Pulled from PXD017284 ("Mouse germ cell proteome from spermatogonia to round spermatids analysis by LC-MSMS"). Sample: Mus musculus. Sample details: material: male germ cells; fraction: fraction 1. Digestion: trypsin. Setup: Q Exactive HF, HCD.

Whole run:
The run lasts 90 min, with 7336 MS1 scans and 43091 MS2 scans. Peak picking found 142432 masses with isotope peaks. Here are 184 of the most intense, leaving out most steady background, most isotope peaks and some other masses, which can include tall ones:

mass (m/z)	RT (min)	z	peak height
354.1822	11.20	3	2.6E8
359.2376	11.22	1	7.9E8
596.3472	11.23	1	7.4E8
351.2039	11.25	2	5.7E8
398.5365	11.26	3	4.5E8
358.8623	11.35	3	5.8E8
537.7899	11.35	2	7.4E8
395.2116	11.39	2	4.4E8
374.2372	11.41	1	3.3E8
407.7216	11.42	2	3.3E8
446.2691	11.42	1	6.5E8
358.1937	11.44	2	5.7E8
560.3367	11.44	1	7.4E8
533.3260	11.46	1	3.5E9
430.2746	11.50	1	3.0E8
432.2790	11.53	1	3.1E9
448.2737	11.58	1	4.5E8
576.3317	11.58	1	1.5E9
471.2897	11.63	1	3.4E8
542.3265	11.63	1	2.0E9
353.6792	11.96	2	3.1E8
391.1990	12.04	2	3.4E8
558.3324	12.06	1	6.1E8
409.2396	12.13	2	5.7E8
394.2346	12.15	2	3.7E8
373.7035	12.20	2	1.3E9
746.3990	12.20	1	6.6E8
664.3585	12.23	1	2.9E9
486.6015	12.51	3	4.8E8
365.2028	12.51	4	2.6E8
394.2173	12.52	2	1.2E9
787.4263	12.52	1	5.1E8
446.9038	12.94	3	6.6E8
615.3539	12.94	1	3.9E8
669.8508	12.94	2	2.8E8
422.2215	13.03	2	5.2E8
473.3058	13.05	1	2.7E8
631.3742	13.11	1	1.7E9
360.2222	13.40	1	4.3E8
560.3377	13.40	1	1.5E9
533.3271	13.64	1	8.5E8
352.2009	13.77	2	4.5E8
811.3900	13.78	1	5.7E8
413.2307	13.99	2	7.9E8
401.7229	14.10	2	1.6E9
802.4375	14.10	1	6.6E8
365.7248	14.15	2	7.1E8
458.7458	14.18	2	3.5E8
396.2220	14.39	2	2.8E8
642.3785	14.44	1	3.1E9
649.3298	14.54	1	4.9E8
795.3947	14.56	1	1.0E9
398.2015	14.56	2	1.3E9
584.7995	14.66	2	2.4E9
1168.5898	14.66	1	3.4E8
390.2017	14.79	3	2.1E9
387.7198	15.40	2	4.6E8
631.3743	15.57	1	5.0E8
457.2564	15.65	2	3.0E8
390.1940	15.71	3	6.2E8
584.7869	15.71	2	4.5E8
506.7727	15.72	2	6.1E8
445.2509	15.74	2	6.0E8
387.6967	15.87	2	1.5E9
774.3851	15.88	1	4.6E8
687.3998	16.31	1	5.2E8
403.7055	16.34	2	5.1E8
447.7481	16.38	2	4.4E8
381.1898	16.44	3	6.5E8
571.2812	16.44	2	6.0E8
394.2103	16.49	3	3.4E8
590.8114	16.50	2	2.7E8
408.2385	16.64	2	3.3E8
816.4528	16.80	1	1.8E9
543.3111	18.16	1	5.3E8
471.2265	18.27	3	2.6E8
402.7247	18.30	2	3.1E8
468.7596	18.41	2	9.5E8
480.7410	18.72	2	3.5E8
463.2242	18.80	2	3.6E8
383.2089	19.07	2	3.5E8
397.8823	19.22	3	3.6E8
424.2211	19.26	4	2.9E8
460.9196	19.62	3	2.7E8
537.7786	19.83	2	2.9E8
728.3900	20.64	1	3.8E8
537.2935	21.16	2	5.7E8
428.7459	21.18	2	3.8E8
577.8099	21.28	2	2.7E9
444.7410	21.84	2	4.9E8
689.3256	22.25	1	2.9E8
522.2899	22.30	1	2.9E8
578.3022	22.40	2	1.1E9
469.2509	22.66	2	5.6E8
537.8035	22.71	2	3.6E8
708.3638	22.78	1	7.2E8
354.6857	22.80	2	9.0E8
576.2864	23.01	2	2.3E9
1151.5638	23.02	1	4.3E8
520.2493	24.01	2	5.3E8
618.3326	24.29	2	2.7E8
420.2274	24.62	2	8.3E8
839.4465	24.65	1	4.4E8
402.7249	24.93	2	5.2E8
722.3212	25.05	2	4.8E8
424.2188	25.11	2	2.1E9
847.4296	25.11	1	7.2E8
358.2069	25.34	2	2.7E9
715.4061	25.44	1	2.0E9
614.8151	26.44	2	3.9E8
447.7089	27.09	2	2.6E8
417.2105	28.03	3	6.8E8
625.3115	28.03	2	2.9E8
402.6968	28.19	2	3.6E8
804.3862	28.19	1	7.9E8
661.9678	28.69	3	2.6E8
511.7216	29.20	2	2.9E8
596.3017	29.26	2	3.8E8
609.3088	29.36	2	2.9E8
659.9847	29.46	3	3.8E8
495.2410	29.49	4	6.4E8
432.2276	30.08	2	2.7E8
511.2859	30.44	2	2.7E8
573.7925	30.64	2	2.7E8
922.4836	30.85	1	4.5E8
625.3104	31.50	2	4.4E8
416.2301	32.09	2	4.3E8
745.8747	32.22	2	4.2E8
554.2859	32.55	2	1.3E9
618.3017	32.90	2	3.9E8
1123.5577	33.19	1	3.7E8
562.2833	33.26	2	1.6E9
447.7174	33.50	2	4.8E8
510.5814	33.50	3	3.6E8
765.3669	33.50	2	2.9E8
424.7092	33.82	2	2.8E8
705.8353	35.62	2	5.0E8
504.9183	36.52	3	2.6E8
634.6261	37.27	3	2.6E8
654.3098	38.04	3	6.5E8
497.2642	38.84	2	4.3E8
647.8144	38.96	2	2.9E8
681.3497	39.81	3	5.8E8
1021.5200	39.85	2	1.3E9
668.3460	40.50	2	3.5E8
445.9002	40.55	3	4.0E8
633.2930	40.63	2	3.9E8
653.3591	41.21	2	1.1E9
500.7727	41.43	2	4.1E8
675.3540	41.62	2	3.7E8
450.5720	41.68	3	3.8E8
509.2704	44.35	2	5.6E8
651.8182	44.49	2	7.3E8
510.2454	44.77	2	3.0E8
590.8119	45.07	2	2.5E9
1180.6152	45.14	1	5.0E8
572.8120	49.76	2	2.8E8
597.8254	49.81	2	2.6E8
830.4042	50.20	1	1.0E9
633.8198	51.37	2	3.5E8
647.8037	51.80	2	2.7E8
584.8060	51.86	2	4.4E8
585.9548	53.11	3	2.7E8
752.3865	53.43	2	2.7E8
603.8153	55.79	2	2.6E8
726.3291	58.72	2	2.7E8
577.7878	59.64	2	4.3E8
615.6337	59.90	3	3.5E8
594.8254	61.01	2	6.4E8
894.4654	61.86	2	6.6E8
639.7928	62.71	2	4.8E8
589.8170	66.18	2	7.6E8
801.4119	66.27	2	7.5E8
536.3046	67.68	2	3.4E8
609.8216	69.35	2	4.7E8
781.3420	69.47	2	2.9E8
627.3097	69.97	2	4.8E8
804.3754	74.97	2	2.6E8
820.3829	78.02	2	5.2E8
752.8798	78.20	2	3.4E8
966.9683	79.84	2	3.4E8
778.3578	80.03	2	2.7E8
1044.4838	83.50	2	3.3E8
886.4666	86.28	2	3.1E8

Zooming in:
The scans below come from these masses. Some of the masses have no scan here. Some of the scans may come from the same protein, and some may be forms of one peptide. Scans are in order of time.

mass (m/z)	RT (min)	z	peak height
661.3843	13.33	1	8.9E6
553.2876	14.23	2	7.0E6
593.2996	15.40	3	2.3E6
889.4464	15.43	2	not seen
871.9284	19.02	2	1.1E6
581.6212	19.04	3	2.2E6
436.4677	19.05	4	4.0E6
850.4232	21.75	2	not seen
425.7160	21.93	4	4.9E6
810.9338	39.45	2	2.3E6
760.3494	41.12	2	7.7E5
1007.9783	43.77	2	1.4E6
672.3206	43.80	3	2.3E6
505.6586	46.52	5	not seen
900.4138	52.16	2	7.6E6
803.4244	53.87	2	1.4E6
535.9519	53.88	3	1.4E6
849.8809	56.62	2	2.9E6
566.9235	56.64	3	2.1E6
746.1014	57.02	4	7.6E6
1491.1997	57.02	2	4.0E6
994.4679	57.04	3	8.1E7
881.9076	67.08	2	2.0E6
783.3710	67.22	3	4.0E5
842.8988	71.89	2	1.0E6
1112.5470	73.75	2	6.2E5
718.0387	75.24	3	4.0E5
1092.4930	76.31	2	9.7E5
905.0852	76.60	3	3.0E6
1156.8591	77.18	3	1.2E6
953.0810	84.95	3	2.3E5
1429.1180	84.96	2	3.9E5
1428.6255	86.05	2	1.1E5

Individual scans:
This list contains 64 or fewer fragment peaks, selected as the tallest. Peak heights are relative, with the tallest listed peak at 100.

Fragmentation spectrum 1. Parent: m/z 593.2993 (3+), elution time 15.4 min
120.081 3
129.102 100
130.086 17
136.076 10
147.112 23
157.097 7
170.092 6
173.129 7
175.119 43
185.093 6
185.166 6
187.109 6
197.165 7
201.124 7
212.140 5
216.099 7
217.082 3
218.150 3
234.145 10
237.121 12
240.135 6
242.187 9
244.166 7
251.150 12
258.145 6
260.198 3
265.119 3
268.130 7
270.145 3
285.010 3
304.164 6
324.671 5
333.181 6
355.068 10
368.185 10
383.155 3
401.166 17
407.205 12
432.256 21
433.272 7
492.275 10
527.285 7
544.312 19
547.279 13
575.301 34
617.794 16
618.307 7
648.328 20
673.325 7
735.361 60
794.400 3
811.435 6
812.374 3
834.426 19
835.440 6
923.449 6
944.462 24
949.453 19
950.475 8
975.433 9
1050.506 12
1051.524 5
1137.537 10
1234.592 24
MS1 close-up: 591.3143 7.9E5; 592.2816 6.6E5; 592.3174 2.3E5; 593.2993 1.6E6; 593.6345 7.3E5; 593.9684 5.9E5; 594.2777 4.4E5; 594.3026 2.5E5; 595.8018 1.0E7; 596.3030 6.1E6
First choice: KLSSQPSTDVSTDKER
Estimated confidence: very high
From: Biorientation of chromosomes in cell division protein 1-like 1 (Bod1l, E9Q6J5)
Assigned peaks:
- internal PS-CO, 157.097
- internal LS-CO, 173.129
- y1, 175.119
- internal PS, 185.093
- internal VS, 187.109
- internal LS, 201.124
- internal SQ, 216.099
- internal TD, 217.082
- internal KE-H2O, 240.135
- b2, 242.187
- internal KE, 258.145
- y2, 304.164
- y5 2+, 324.671
- y6 2+, 368.185
- internal PSTD, 401.166
- y3, 432.256
- b5-NH3, 527.285
- b5, 544.312
- y4, 547.279
- y11 2+, 617.794
- y5, 648.328
- y12-NH3 2+, 673.325
- y6, 735.361
- b8-H2O, 811.435
- y7, 834.426
- b9, 944.462
- y8, 949.453
- y9, 1050.506
- y10, 1137.537
- y11, 1234.592

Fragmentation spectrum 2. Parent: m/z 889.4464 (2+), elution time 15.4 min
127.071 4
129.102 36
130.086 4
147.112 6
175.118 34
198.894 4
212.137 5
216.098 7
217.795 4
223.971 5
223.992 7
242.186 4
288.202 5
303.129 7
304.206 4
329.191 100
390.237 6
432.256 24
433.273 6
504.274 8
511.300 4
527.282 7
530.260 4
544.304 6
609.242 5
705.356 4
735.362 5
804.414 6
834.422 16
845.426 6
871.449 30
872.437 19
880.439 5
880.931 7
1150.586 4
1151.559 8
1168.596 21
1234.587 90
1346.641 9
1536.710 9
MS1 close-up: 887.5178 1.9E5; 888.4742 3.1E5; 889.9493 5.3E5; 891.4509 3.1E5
Same neutral mass as scan 1, in a different charge state and at about the same time. Shared peaks include scan 1's b2, b5, y1, y3, y6, y7 and y11.
First choice: KLSSQPSTDVSTDKER
Estimated confidence: high
From: Biorientation of chromosomes in cell division protein 1-like 1 (Bod1l, E9Q6J5)
Assigned peaks:
- y1, 175.118
- internal SQ, 216.098
- b2, 242.186
- internal SSQ, 303.129
- y3, 432.256
- b5-NH3, 527.282
- y4-NH3, 530.260
- b5, 544.304
- y6, 735.362
- y7, 834.422
- prec-H2O 2+, 880.439
- prec-NH3 2+, 880.931
- y11, 1234.587
- b13, 1346.641
- y14, 1536.710

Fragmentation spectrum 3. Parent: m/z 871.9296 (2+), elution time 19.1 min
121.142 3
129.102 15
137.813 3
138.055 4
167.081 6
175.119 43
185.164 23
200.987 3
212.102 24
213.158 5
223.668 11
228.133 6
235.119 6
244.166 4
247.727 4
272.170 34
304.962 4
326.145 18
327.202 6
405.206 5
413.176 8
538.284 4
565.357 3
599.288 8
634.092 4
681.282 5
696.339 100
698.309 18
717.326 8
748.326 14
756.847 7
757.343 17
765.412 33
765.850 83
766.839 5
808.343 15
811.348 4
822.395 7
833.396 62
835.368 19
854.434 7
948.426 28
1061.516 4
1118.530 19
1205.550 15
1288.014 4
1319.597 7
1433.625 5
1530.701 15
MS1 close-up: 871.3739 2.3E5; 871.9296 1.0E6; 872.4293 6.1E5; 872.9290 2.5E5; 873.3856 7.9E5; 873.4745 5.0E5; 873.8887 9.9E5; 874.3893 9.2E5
First choice: VLPNNSGIDHPGHTER
Estimated confidence: very high
From: a variant or close relative of Ott protein (Ott, Q62012)
Assigned peaks:
- y1, 175.119
- a2, 185.164
- internal PN, 212.102
- b2, 213.158
- internal HP, 235.119
- internal PNN, 326.145
- y3, 405.206
- internal PNNS, 413.176
- y5, 599.288
- y6, 696.339
- y13 2+, 717.326
- y14-H2O 2+, 756.847
- y14-NH3 2+, 757.343
- y14 2+, 765.850
- y15 2+, 822.395
- y7, 833.396
- y8, 948.426
- y9, 1061.516
- y10, 1118.530
- y11, 1205.550
- y12, 1319.597
- y14, 1530.701

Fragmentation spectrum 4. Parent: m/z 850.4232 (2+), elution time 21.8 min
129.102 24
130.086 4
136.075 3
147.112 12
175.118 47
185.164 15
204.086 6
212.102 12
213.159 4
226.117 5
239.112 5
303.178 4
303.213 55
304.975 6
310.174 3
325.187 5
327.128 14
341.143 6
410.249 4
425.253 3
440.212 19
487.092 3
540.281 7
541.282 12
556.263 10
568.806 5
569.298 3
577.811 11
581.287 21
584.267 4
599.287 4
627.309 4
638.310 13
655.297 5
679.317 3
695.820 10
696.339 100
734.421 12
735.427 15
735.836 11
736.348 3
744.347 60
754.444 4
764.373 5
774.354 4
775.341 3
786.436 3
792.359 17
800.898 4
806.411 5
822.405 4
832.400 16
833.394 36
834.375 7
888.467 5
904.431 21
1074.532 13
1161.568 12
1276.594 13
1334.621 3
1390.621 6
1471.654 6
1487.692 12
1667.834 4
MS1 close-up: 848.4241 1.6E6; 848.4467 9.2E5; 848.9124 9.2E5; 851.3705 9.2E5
First choice: VLPNN(+0.98)SGIAHPGHTER
Estimated confidence: high
Alternatives: VLPN(+0.98)NSGIAHPGHTER [very low]
Positional isomers that this scan does not fully resolve.
From: Ott protein (Ott, Q62012)
Assigned peaks, assuming the first:
- y1, 175.118
- a2, 185.164
- internal PN, 212.102
- b2, 213.159
- internal HT, 239.112
- internal LPN, 325.187
- internal PNN(+0.98), 327.128
- internal LPNN(+0.98), 440.212
- y11 2+, 581.287
- internal PNN(+0.98)SGI, 584.267
- y5, 599.287
- y6-NH3, 679.317
- y13 2+, 695.820
- y6, 696.339
- y14-NH3 2+, 735.836
- y14 2+, 744.347
- y15 2+, 800.898
- y7, 833.394
- y8, 904.431
- y10, 1074.532
- y11, 1161.568
- y12, 1276.594
- y13, 1390.621
- y14, 1487.692

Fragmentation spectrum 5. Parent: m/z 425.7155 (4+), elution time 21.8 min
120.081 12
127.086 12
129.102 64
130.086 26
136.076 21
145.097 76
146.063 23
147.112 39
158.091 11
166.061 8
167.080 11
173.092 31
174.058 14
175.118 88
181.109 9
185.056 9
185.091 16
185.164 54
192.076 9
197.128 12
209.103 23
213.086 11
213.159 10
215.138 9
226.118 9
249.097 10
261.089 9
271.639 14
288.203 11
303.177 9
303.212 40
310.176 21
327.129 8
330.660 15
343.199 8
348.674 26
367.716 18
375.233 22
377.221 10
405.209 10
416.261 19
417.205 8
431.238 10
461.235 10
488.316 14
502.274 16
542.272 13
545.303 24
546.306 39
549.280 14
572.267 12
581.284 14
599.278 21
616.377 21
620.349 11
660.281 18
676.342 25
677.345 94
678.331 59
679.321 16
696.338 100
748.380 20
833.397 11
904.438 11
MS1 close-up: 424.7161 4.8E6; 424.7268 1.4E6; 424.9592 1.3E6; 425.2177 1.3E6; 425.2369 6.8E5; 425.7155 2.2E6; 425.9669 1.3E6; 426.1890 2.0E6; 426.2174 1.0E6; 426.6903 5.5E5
The same neutral mass as scan 4, at another charge and at about the same time. Shared peaks include scan 4's b2, y1, y5, y6, y7, y8 and y11 2+.
First choice: VLPNN(+0.98)SGIAHPGHTER
Estimated confidence: low
Alternatives: VLPN(+0.98)NSGIAHPGHTER [low]
Positional isomers that this scan does not fully resolve.
From: Ott protein (Ott, Q62012)
Assigned peaks, assuming the first:
- y1-NH3, 158.091
- y1, 175.118
- a2, 185.164
- b2, 213.159
- y4 2+, 271.639
- internal PNN(+0.98), 327.129
- y6 2+, 348.674
- y3, 405.209
- y7 2+, 417.205
- y4, 542.272
- y11 2+, 581.284
- y5, 599.278
- y6-H2O, 678.331
- y6-NH3, 679.321
- y6, 696.338
- y7, 833.397
- y8, 904.438

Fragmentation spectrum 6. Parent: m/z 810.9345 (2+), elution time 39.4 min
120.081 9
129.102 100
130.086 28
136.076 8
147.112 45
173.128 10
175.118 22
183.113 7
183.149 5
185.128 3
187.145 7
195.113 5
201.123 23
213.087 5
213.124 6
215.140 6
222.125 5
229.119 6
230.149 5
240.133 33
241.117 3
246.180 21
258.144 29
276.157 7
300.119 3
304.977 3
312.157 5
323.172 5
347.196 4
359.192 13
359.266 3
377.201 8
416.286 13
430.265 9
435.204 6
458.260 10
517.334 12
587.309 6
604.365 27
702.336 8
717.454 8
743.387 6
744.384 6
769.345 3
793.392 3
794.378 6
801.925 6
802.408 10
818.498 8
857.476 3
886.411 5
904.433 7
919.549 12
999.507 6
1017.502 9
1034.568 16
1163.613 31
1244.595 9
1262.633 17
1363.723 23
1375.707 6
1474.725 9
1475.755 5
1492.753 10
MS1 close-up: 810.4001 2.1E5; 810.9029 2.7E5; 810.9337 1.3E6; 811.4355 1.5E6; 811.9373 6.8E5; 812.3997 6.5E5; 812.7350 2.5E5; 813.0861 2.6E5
First choice: KETVEDTTISTGLVK
Estimated confidence: very high
From: Biorientation of chromosomes in cell division protein 1-like 1 (Bod1l, E9Q6J5)
Assigned peaks:
- y1-H2O, 129.102
- y1-NH3, 130.086
- y1, 147.112
- internal TV-CO, 173.128
- internal TV-H2O, 183.113
- internal TI-CO, 187.145
- internal TV, 201.123
- internal TI, 215.140
- internal VE, 229.119
- a2, 230.149
- b2-H2O, 240.133
- b2-NH3, 241.117
- y2, 246.180
- b2, 258.144
- b3, 359.192
- y3, 359.266
- y4, 416.286
- a4, 430.265
- b4, 458.260
- y5, 517.334
- b5, 587.309
- y6, 604.365
- b6, 702.336
- y7, 717.454
- prec-H2O 2+, 801.925
- y8, 818.498
- b8-H2O, 886.411
- b8, 904.433
- y9, 919.549
- b9-H2O, 999.507
- b9, 1017.502
- y10, 1034.568
- y11, 1163.613
- b12-H2O, 1244.595
- b12, 1262.633
- y13, 1363.723
- b13, 1375.707
- y14-NH3, 1475.755
- y14, 1492.753

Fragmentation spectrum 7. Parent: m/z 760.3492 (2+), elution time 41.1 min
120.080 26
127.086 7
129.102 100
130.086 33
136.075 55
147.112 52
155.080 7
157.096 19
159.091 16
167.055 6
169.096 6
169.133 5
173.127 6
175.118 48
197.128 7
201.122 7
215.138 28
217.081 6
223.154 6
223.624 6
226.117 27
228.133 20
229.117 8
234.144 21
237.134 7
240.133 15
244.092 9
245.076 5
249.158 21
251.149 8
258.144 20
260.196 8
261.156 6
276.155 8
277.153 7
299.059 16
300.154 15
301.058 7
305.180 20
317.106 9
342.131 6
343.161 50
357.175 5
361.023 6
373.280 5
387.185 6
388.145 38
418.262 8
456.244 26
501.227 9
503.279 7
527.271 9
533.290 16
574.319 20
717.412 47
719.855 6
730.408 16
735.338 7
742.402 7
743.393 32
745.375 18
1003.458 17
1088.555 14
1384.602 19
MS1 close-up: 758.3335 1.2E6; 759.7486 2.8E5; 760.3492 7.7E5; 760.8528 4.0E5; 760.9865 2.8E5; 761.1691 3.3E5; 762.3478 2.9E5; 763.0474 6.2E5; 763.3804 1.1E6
First choice: unidentified

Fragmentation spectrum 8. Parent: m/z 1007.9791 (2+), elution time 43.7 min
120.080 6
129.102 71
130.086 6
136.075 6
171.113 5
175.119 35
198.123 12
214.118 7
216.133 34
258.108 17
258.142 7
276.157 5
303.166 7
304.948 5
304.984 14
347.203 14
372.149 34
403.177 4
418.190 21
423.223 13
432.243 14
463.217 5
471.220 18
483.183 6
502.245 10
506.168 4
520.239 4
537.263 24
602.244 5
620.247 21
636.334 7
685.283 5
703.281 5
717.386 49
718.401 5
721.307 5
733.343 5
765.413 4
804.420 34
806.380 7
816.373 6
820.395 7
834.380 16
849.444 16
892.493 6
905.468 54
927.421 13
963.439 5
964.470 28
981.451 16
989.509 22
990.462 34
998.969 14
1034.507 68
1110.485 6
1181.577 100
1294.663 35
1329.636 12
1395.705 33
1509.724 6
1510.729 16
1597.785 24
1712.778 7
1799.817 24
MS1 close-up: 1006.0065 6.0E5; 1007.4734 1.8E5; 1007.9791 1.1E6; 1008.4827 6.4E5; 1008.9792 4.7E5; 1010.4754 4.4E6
First choice: SKSDSDTLFETSPSSVATR
Estimated confidence: very high
From: DNA (cytosine-5)-methyltransferase (Dnmt1, Q3UHZ3)
Assigned peaks:
- immonium F, 120.080
- internal VA, 171.113
- y1, 175.119
- b2-H2O, 198.123
- b2, 216.133
- internal SVA, 258.142
- b3, 303.166
- y3, 347.203
- b4, 418.190
- b6-H2O, 602.244
- b6, 620.247
- b7-H2O, 703.281
- y7, 717.386
- b7, 721.307
- y8, 804.420
- b8-H2O, 816.373
- b8, 834.380
- y9, 905.468
- b9-H2O, 963.439
- y18 2+, 964.470
- b9, 981.451
- prec-H2O 2+, 998.969
- y10, 1034.507
- b10, 1110.485
- y11, 1181.577
- y12, 1294.663
- y13, 1395.705
- y14, 1510.729
- y15, 1597.785
- y16, 1712.778
- y17, 1799.817

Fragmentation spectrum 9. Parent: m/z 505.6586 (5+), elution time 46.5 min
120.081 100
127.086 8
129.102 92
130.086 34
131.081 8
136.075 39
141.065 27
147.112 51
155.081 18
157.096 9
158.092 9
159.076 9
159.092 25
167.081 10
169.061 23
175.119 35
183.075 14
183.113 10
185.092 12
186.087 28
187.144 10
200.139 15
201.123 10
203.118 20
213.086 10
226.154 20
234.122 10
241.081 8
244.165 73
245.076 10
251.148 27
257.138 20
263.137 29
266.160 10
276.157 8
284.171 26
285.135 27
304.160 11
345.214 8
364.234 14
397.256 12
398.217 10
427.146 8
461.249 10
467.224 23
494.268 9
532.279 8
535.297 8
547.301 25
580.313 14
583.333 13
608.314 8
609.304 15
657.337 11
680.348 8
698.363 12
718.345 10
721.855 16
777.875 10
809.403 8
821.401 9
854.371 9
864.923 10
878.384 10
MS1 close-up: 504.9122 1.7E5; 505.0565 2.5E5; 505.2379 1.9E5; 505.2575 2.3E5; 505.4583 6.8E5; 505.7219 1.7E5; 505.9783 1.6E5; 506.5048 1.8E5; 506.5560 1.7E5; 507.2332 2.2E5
First choice: ANLLHFPSAQEEDKERPDVTPK with an M+3 precursor
Estimated confidence: high
From: TP53-binding protein 1 (Tp53bp1, P70399)
Assigned peaks:
- immonium F, 120.081
- y1-H2O, 129.102
- y1-NH3, 130.086
- y1, 147.112
- a2, 158.092
- b2-NH3, 169.061
- b2, 186.087
- y2-H2O, 226.154
- y2, 244.165
- b5-H2O 2+, 266.160
- y3, 345.214
- internal LLH, 364.234
- y7-NH3 2+, 398.217
- b5-NH3, 532.279
- y9 2+, 535.297
- y16 3+, 609.304
- y11 2+, 657.337
- y12 2+, 721.855
- y14 2+, 821.401
- y15 2+, 864.923

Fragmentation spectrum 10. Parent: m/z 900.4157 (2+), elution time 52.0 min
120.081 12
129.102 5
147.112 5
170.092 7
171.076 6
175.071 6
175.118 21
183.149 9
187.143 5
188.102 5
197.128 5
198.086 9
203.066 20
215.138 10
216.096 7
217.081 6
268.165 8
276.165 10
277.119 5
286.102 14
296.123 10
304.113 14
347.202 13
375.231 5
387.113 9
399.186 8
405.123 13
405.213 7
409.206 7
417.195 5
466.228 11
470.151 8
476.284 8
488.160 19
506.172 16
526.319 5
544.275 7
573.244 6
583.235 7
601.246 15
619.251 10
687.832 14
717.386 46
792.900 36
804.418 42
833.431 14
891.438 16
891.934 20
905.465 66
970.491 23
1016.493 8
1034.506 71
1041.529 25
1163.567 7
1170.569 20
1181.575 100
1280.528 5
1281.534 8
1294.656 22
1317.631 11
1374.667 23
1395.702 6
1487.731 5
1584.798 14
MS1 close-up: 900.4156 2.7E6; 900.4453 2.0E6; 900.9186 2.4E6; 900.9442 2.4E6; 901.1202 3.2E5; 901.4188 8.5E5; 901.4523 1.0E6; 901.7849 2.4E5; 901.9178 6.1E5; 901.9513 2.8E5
Against scan 8, the neutral mass is about 215.13 Da lighter. Shared peaks include scan 8's y3, y7, y8, y9, y10, y11, y12 and y13. Shifted by that mass: that scan's b4 to 203.066 (b2 here), b6 to 405.123 (b4 here), b7 to 506.172 (b5 here), b8 to 619.251 (b6 here).
First choice: SDSDTLFETSPSSVATR
Estimated confidence: very high
From: DNA (cytosine-5)-methyltransferase (Dnmt1, Q3UHZ3)
Assigned peaks:
- immonium F, 120.081
- a2, 175.071
- y1, 175.118
- internal TL-CO, 187.143
- internal TL-H2O, 197.128
- b2, 203.066
- internal TL, 215.138
- internal DT, 217.081
- y2, 276.165
- internal FE, 277.119
- internal SDT-H2O, 286.102
- internal SDT, 304.113
- y3, 347.202
- b4-H2O, 387.113
- b4, 405.123
- internal SDTL, 417.195
- b5-H2O, 488.160
- b5, 506.172
- b6-H2O, 601.246
- b6, 619.251
- y7, 717.386
- y8, 804.418
- y9, 905.465
- y10-H2O, 1016.493
- y10, 1034.506
- y11-H2O, 1163.567
- y11, 1181.575
- y12, 1294.656
- y13, 1395.702
Looks chimeric with: QSPLGFEAHDEITVTR, charge 2, m/z 900.45; its peaks: b2 216.096, y3 375.231, y4 476.284, y7 833.431, y8 970.491, y9 1041.529, y10 1170.569, y11 1317.631, y12 1374.667, y14 1584.798

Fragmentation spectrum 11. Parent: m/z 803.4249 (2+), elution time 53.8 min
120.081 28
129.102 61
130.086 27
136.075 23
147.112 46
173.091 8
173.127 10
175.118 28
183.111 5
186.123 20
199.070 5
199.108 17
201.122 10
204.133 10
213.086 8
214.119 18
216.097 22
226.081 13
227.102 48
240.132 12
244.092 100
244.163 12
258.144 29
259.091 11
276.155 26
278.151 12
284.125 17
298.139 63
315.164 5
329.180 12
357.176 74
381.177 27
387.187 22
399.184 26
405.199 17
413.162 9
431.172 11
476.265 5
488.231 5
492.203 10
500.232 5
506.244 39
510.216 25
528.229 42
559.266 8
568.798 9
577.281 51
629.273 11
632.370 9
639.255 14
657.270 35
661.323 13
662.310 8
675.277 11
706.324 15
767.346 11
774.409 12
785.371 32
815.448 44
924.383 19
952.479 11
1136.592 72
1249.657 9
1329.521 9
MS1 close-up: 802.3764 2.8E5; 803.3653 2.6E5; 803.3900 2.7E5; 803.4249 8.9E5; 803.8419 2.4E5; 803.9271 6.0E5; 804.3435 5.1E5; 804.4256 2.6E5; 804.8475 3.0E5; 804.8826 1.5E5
First choice: NELLPSHPLELSEK
Estimated confidence: very high
From: Proteasome maturation protein (Pomp, Q9CQT5)
Assigned peaks:
- y1-H2O, 129.102
- y1-NH3, 130.086
- y1, 147.112
- a2, 216.097
- b2-H2O, 226.081
- b2, 244.092
- y2-H2O, 258.144
- y2, 276.155
- a3, 329.180
- b3, 357.176
- y4, 476.265
- y10 2+, 568.798
- y7, 815.448
- y10, 1136.592

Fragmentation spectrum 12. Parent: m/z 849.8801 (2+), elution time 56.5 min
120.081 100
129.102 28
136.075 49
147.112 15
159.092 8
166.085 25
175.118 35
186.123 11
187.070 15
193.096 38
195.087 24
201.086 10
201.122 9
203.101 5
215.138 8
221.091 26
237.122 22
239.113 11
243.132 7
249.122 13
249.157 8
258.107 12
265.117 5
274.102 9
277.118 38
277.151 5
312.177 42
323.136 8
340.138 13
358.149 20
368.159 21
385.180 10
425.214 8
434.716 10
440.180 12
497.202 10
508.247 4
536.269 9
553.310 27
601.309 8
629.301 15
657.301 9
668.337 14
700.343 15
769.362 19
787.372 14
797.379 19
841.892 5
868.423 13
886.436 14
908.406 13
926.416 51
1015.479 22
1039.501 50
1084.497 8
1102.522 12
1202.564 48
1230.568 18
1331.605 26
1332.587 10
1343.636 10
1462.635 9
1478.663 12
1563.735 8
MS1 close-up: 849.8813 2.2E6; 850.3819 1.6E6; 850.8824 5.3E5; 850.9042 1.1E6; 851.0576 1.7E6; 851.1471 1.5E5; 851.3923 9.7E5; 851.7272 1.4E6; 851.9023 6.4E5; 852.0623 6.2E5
First choice: GYFEYIEEDKYSR
Estimated confidence: very high
From: Heterogeneous nuclear ribonucleoprotein U (Hnrnpu, Q8VEK3) (or a close relative)
Assigned peaks:
- immonium F, 120.081
- immonium Y, 136.075
- y1, 175.118
- a2, 193.096
- internal IE-CO, 215.138
- b2, 221.091
- internal IE, 243.132
- internal FE-CO, 249.122
- internal YI-CO, 249.157
- internal FE, 277.118
- internal YI, 277.151
- b3, 368.159
- y3, 425.214
- internal YFE, 440.180
- b4, 497.202
- y4, 553.310
- y10-H2O 2+, 657.301
- y5, 668.337
- y6, 797.379
- y7-H2O, 908.406
- y7, 926.416
- y8, 1039.501
- y9, 1202.564
- y10, 1331.605
- y11, 1478.663

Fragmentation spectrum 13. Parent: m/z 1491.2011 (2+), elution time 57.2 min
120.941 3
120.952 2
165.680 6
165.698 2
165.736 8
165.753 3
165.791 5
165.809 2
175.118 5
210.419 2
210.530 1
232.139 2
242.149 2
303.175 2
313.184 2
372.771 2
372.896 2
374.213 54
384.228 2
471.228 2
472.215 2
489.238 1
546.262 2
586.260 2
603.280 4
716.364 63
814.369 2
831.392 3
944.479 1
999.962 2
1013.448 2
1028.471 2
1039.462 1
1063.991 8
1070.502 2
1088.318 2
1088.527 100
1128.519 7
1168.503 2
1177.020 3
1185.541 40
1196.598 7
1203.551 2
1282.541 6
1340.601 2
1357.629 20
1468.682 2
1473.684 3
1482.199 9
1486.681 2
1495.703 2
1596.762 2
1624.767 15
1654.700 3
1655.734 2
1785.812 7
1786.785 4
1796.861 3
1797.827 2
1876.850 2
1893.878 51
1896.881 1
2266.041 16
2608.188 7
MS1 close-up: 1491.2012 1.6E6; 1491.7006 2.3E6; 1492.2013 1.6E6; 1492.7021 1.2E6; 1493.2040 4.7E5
First choice: LQAALDNEAGGRPAMEPGN(+0.98)GSLDLGGDAAGR
Estimated confidence: very high
From: Heterogeneous nuclear ribonucleoprotein U (Hnrnpu, Q8VEK3)
Assigned peaks:
- y1, 175.118
- y2, 232.139
- b2, 242.149
- y3, 303.175
- b3, 313.184
- y4, 374.213
- b4, 384.228
- y5-H2O, 471.228
- y5-NH3, 472.215
- y5, 489.238
- y6, 546.262
- y7-NH3, 586.260
- y7, 603.280
- y8, 716.364
- y9-NH3, 814.369
- y9, 831.392
- y10, 944.479
- y21 2+, 999.962
- y22 2+, 1028.471
- y23 2+, 1063.991
- y12-H2O, 1070.502
- y12, 1088.527
- y24 2+, 1128.519
- y25-NH3 2+, 1177.020
- y25 2+, 1185.541
- b12, 1196.598
- y13, 1203.551
- y15-NH3, 1340.601
- y15, 1357.629
- y16-H2O, 1468.682
- prec-H2O 2+, 1482.199
- y16, 1486.681
- b15, 1495.703
- a16, 1596.762
- b16, 1624.767
- y19, 1785.812
- b19-NH3, 1876.850
- b19, 1893.878
- b23, 2266.041
- b27, 2608.188

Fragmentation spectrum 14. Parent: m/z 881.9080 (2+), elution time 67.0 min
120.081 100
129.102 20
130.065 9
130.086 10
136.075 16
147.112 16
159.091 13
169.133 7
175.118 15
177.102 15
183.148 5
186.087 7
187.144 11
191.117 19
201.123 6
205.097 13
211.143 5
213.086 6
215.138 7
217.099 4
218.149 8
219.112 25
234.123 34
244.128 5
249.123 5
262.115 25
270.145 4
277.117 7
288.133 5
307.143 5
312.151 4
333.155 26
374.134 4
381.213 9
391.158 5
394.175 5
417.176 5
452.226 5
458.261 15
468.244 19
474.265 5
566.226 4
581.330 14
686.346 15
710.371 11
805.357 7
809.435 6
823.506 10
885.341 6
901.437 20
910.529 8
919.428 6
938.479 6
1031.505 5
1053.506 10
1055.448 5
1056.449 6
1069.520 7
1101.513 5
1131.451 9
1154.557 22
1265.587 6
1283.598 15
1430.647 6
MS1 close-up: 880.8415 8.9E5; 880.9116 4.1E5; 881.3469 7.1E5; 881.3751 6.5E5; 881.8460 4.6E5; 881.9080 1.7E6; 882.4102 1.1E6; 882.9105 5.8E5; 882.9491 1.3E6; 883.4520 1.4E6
First choice: FANFETDEVELSYAK
Estimated confidence: very high
From: Heterogeneous nuclear ribonucleoprotein U (Hnrnpu, Q8VEK3)
Assigned peaks:
- immonium F, 120.081
- y1-H2O, 129.102
- y1-NH3, 130.086
- immonium Y, 136.075
- y1, 147.112
- internal AN, 186.087
- a2, 191.117
- y2-NH3, 201.123
- y2, 218.149
- b2, 219.112
- internal NF-CO, 234.123
- internal FE-CO, 249.123
- internal NF, 262.115
- internal FE, 277.117
- b3, 333.155
- y3, 381.213
- internal NFE, 391.158
- y4, 468.244
- y5, 581.330
- y6, 710.371
- y7, 809.435
- y8, 938.479
- y9, 1053.506
- y10, 1154.557
- y11-H2O, 1265.587
- y11, 1283.598

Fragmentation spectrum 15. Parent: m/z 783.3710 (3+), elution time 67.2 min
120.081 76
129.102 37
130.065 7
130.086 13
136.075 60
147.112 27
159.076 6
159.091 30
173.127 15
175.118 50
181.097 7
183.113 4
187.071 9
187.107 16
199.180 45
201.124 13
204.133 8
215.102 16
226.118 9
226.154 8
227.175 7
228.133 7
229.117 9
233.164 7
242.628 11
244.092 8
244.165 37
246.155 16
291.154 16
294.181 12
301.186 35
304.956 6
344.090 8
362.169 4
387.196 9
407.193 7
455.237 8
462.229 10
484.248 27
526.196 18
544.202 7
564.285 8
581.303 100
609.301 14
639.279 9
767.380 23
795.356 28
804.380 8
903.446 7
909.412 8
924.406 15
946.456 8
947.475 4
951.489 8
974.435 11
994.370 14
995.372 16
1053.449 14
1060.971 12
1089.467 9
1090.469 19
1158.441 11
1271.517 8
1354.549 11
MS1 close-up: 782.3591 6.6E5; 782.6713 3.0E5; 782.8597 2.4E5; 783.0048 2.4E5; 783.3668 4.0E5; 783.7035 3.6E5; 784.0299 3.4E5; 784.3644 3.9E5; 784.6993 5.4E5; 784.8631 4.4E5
First choice: no confident match

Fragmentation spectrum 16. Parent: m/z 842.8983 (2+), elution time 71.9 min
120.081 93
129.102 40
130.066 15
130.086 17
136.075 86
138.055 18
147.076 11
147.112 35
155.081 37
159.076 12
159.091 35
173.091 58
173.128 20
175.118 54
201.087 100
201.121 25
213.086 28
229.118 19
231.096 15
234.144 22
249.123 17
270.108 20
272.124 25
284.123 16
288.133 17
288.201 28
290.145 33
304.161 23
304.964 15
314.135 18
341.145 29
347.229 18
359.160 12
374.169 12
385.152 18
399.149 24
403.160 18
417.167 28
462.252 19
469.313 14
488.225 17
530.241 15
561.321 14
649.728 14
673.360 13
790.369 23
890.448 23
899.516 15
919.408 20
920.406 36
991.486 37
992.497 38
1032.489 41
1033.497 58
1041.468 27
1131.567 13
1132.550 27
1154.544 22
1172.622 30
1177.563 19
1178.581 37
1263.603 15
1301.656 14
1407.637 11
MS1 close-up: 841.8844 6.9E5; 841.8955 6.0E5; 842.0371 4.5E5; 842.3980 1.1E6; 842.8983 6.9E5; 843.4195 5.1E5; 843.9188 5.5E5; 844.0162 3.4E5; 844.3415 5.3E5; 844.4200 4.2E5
First choice: unknown

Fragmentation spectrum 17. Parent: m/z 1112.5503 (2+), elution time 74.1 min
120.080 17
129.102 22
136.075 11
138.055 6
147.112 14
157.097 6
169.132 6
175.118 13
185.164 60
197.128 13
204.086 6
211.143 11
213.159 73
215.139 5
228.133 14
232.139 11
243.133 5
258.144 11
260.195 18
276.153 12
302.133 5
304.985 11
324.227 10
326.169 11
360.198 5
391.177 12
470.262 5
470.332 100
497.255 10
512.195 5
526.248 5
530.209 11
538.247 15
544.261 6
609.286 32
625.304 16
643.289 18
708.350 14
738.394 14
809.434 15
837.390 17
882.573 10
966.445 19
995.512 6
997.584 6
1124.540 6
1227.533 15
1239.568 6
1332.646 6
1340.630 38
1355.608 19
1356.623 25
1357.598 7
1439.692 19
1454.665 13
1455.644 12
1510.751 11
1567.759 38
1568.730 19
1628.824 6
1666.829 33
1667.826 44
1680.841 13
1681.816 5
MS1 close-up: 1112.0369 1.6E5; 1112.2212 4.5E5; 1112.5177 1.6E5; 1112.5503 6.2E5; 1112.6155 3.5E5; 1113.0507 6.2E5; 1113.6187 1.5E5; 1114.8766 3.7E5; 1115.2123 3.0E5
First choice: LTEAELGAVTDEWALGAHQGR
Estimated confidence: very high
From: Coiled-coil domain-containing protein 117 (Ccdc117, Q6PB51)
Assigned peaks:
- y1, 175.118
- b2-H2O, 197.128
- b2, 215.139
- internal GAV, 228.133
- y2, 232.139
- internal TEA, 302.133
- b3-H2O, 326.169
- y3, 360.198
- y4, 497.255
- b5-H2O, 526.248
- b5, 544.261
- y7, 738.394
- y8, 809.434
- y9, 995.512
- y10, 1124.540
- y11, 1239.568
- y12, 1340.630
- y13, 1439.692
- y14, 1510.751
- y15, 1567.759
- y16, 1680.841

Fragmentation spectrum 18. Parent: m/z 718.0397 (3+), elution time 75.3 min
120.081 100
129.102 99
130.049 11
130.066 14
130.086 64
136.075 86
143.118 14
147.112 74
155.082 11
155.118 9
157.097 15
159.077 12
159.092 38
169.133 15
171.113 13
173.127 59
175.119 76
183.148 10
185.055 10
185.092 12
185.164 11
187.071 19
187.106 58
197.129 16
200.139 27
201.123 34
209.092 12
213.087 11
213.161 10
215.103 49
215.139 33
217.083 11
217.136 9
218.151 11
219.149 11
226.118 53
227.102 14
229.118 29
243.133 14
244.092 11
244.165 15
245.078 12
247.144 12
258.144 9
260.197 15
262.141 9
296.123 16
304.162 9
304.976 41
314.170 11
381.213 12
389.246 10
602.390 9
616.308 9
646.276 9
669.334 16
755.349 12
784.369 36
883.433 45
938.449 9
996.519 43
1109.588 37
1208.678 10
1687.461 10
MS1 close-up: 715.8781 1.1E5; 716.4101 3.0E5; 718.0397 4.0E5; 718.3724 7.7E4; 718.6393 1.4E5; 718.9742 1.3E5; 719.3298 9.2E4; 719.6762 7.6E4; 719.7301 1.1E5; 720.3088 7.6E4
First choice: EPSLPQYQVLIVDEVHER with an M+1 precursor
Estimated confidence: very high
From: Probable ATP-dependent RNA helicase DHX34 (Dhx34, Q9DBV3)
Assigned peaks:
- immonium Y, 136.075
- y1, 175.119
- b2-H2O, 209.092
- b2, 227.102
- b3-H2O, 296.123
- y2, 304.162
- internal PQYQV, 616.308
- y5, 669.334
- y6, 784.369
- y7, 883.433
- y8, 996.519
- y9, 1109.588
- y10, 1208.678

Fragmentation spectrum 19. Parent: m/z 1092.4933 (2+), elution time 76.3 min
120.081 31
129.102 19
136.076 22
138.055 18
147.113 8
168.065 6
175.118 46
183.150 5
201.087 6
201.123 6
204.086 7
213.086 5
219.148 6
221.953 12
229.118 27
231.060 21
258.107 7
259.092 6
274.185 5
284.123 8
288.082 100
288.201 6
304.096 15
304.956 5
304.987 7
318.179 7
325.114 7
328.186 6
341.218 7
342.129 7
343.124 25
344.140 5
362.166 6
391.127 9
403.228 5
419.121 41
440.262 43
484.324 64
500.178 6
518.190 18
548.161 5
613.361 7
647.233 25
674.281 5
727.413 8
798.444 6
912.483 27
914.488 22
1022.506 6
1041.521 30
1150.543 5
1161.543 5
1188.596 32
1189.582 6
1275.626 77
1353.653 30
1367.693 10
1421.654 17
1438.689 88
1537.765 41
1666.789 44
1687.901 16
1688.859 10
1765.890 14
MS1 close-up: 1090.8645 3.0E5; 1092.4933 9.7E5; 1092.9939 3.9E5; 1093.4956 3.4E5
First choice: DDGMVEVYSFENANEPVLR
Estimated confidence: very high
From: BBSome complex member BBS7 (Bbs7, Q8K2G4)
Assigned peaks:
- immonium F, 120.081
- immonium Y, 136.076
- y1, 175.118
- internal VE-CO, 201.123
- internal VE, 229.118
- b2, 231.060
- b3, 288.082
- y2, 288.201
- internal DGM, 304.096
- internal VEV, 328.186
- a4, 391.127
- b4, 419.121
- y4, 484.324
- b5-H2O, 500.178
- b5, 518.190
- y5, 613.361
- b6, 647.233
- y6, 727.413
- y7, 798.444
- y8, 912.483
- y9, 1041.521
- y10, 1188.596
- y11, 1275.626
- y12-NH3, 1421.654
- y12, 1438.689
- y13, 1537.765
- y14, 1666.789
- y15, 1765.890

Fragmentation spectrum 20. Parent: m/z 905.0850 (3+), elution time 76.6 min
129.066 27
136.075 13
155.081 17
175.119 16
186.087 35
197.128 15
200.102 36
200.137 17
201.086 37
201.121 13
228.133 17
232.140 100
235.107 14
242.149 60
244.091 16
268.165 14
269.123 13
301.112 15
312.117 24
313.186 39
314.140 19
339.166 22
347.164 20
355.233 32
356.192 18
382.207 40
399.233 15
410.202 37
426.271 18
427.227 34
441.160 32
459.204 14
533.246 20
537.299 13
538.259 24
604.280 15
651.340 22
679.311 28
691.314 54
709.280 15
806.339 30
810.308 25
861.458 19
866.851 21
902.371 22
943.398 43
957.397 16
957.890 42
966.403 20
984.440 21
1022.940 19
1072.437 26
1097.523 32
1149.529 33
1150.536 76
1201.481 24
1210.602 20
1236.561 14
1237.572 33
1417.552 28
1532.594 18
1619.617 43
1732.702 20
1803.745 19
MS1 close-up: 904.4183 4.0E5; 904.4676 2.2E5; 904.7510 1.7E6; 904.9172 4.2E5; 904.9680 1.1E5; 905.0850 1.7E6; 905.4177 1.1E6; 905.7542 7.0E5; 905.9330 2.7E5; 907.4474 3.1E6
First choice: GAANLQLIQALSDSEEEHDSAWDGR with an M+1 precursor
Estimated confidence: very high
From: DDB1- and CUL4-associated factor 11 (Dcaf11, Q91VU6)
Assigned peaks:
- b2, 129.066
- y1, 175.119
- internal AN, 186.087
- b3, 200.102
- internal NL-CO, 200.137
- internal LS, 201.121
- internal NL, 228.133
- y2, 232.140
- internal LQ, 242.149
- internal IQA, 313.186
- y3, 347.164
- internal LQL, 355.233
- internal NLQ, 356.192
- a5, 399.233
- b5-NH3, 410.202
- internal LIQA, 426.271
- b5, 427.227
- y4, 533.246
- b6-NH3, 538.259
- y5, 604.280
- b7-NH3, 651.340
- y6, 691.314
- y12 2+, 709.280
- y7, 806.339
- y14 2+, 810.308
- y15 2+, 866.851
- y16 2+, 902.371
- y8, 943.398
- y17-H2O 2+, 957.397
- y17-NH3 2+, 957.890
- y17 2+, 966.403
- y18 2+, 1022.940
- y9, 1072.437
- y10, 1201.481
- y12, 1417.552
- y13, 1532.594
- y14, 1619.617
- y15, 1732.702
- y16, 1803.745

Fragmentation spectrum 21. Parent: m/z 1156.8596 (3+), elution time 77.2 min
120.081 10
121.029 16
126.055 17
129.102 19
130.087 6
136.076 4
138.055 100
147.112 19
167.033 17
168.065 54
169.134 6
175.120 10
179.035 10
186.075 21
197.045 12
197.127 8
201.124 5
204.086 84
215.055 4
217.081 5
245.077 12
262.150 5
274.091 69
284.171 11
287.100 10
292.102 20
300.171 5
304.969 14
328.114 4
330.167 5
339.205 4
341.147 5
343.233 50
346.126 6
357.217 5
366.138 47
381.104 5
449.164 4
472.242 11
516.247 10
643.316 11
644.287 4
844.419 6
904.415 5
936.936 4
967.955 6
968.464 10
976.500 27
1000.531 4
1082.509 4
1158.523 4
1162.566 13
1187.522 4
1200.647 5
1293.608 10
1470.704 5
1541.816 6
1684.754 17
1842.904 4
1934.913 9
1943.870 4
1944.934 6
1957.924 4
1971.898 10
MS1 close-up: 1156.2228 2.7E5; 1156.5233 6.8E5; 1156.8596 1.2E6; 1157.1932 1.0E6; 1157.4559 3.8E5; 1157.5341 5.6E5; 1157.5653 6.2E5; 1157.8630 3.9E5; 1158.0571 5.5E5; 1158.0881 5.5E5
First choice: GNDETIGFEDILNDPSQSELMGEPHVMVEHK with an M+1 precursor
Estimated confidence: high
From: Proteasome maturation protein (Pomp, Q9CQT5)
Assigned peaks:
- immonium F, 120.081
- y1-H2O, 129.102
- y1-NH3, 130.087
- y1, 147.112
- y2, 284.171
- b3, 287.100
- y5, 643.316
- y17 2+, 967.955
- y17 2+ iso1, 968.464
- y8, 976.500
- y19 2+, 1082.509
- y10, 1162.566
- y11, 1293.608
- y17, 1934.913

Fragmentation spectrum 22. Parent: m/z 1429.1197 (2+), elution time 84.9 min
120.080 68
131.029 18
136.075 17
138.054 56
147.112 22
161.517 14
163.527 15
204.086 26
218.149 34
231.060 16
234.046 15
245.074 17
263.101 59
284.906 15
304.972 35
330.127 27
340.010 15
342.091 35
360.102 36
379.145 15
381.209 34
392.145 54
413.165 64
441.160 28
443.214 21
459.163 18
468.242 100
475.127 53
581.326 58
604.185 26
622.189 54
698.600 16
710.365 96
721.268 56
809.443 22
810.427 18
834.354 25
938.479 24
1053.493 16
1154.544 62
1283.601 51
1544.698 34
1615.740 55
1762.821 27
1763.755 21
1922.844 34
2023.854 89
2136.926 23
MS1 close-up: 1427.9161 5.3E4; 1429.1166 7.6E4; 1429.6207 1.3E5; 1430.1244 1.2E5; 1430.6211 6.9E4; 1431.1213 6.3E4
Against scan 14, the neutral mass is about 1094.42 Da heavier. Recurring here: that scan's y4, y5, y6, y7, y8, y9, y10 and y11.
First choice: FDEN(+0.98)DVITC(+57.02)FANFETDEVELSYAK
Estimated confidence: very high
From: Heterogeneous nuclear ribonucleoprotein U (Hnrnpu, Q8VEK3)
Assigned peaks:
- immonium F, 120.080
- immonium Y, 136.075
- y1, 147.112
- y2, 218.149
- internal N(+0.98)D, 231.060
- internal DE, 245.074
- b2, 263.101
- internal N(+0.98)DV, 330.127
- internal DEN(+0.98)-H2O, 342.091
- internal DEN(+0.98), 360.102
- y3, 381.209
- b3, 392.145
- internal N(+0.98)DVI, 443.214
- y4, 468.242
- internal DEN(+0.98)D, 475.127
- y5, 581.326
- b5-H2O, 604.185
- b5, 622.189
- y6, 710.365
- b6, 721.268
- y7, 809.443
- b7, 834.354
- y8, 938.479
- y9, 1053.493
- y10, 1154.544
- y11, 1283.601
- y13, 1544.698
- y14, 1615.740
- y15, 1762.821
- y16, 1922.844

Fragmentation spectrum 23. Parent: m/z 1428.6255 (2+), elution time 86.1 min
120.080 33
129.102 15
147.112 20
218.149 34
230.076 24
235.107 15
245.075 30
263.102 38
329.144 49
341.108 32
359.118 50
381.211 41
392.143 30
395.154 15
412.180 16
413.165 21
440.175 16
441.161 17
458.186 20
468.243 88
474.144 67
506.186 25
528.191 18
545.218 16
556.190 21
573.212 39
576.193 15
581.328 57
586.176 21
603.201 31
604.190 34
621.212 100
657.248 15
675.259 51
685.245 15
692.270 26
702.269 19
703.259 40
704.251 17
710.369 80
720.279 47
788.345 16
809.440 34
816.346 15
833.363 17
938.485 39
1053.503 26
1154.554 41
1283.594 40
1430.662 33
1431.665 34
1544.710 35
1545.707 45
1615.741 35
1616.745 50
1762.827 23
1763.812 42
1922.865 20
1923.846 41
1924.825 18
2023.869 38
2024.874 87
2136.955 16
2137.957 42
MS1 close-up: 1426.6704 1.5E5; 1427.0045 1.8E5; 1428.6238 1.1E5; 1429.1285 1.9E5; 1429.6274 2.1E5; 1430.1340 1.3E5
Compared with scan 22, the neutral mass is about 0.99 Da lighter. Recurring here: that scan's y6, y7, y8, y9, y10, y11, y13 and y14. Moved by the same mass: scan 22's b5 to 621.212, b6 to 720.279, b7 to 833.363.
First choice: FDENDVITC(+57.02)FANFETDEVELSYAK
Estimated confidence: very high
From: Heterogeneous nuclear ribonucleoprotein U (Hnrnpu, Q8VEK3)
Assigned peaks:
- immonium F, 120.080
- y1-H2O, 129.102
- y1, 147.112
- y2, 218.149
- internal ND, 230.076
- a2, 235.107
- internal DE, 245.075
- b2, 263.102
- internal NDV, 329.144
- internal DEN-H2O, 341.108
- internal DEN, 359.118
- y3, 381.211
- b3, 392.143
- internal ENDV, 458.186
- y4, 468.243
- internal DEND, 474.144
- b4, 506.186
- y5, 581.328
- b5-H2O, 603.201
- b5-NH3, 604.190
- b5, 621.212
- b6-H2O, 702.269
- b6-NH3, 703.259
- y6, 710.369
- b6, 720.279
- y7, 809.440
- b7, 833.363
- y8, 938.485
- y9, 1053.503
- y10, 1154.554
- y11, 1283.594
- y12, 1430.662
- y12 iso1, 1431.665
- y13, 1544.710
- y13 iso1, 1545.707
- y14, 1615.741
- y14 iso1, 1616.745
- y18, 2136.955

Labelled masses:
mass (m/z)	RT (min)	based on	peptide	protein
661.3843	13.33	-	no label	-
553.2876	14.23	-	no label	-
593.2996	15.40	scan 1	KLSSQPSTDVSTDKER	Bod1l
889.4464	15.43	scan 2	KLSSQPSTDVSTDKER	Bod1l
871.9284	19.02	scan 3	VLPNNSGIDHPGHTER	a variant or close relative of Ott
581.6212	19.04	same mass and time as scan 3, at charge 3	VLPNNSGIDHPGHTER	a variant or close relative of Ott
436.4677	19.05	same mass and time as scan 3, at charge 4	VLPNNSGIDHPGHTER	a variant or close relative of Ott
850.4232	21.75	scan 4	VLPNN(+0.98)SGIAHPGHTER (site uncertain)	Ott
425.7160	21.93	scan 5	VLPNN(+0.98)SGIAHPGHTER (site uncertain)	Ott
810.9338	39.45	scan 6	KETVEDTTISTGLVK	Bod1l
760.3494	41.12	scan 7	no label	-
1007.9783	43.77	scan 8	SKSDSDTLFETSPSSVATR	Dnmt1
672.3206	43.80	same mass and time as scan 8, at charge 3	SKSDSDTLFETSPSSVATR	Dnmt1
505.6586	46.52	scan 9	ANLLHFPSAQEEDKERPDVTPK with an M+3 precursor	Tp53bp1
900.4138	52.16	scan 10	SDSDTLFETSPSSVATR	Dnmt1
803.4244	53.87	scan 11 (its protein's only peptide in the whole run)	NELLPSHPLELSEK	Pomp (rests on one peptide)
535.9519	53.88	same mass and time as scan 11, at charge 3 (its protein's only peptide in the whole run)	NELLPSHPLELSEK	Pomp (rests on one peptide)
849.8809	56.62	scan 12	GYFEYIEEDKYSR	Hnrnpu (or a close relative)
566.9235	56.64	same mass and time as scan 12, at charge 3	GYFEYIEEDKYSR	Hnrnpu (or a close relative)
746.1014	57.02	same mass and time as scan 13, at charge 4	LQAALDNEAGGRPAMEPGN(+0.98)GSLDLGGDAAGR	Hnrnpu
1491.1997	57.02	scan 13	LQAALDNEAGGRPAMEPGN(+0.98)GSLDLGGDAAGR	Hnrnpu
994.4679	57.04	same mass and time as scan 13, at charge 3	LQAALDNEAGGRPAMEPGN(+0.98)GSLDLGGDAAGR	Hnrnpu
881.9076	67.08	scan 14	FANFETDEVELSYAK	Hnrnpu
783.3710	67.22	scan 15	no label	-
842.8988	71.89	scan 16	no label	-
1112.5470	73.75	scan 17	LTEAELGAVTDEWALGAHQGR	Ccdc117
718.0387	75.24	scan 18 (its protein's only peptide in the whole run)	EPSLPQYQVLIVDEVHER with an M+1 precursor	Dhx34 (rests on one peptide)
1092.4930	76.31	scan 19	DDGMVEVYSFENANEPVLR	Bbs7
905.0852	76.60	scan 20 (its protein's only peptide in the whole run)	GAANLQLIQALSDSEEEHDSAWDGR with an M+1 precursor	Dcaf11 (rests on one peptide)
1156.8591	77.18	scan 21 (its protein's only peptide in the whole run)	GNDETIGFEDILNDPSQSELMGEPHVMVEHK with an M+1 precursor	Pomp (rests on one peptide)
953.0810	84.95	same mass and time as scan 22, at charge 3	FDEN(+0.98)DVITC(+57.02)FANFETDEVELSYAK	Hnrnpu
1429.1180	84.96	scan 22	FDEN(+0.98)DVITC(+57.02)FANFETDEVELSYAK	Hnrnpu
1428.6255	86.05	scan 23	FDENDVITC(+57.02)FANFETDEVELSYAK	Hnrnpu

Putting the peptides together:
- Scans 1, 2 and 6: 2 peptides of Biorientation of chromosomes in cell division protein 1-like 1 (Bod1l, E9Q6J5). These scans cover residues 234-249 and 1967-1981 of its 3032 residues.
- Scans 3, 4 and 5: 2 peptides of Ott protein (Ott, Q62012) or of its close relatives.
- Scans 8 and 10: 2 peptides of DNA (cytosine-5)-methyltransferase (Dnmt1, Q3UHZ3). These scans cover residues 138-156 of its 1619 residues.
- Scans 11 and 21: 2 peptides of Proteasome maturation protein (Pomp, Q9CQT5). These scans cover residues 40-53 and 107-137 of its 141 residues.
- Scans 12, 13, 14, 22 and 23: 4 peptides of Heterogeneous nuclear ribonucleoprotein U (Hnrnpu, Q8VEK3). These scans cover residues 38-68, 232-244 and 376-399 of its 800 residues. 1 of the peptides could also come from a close relative.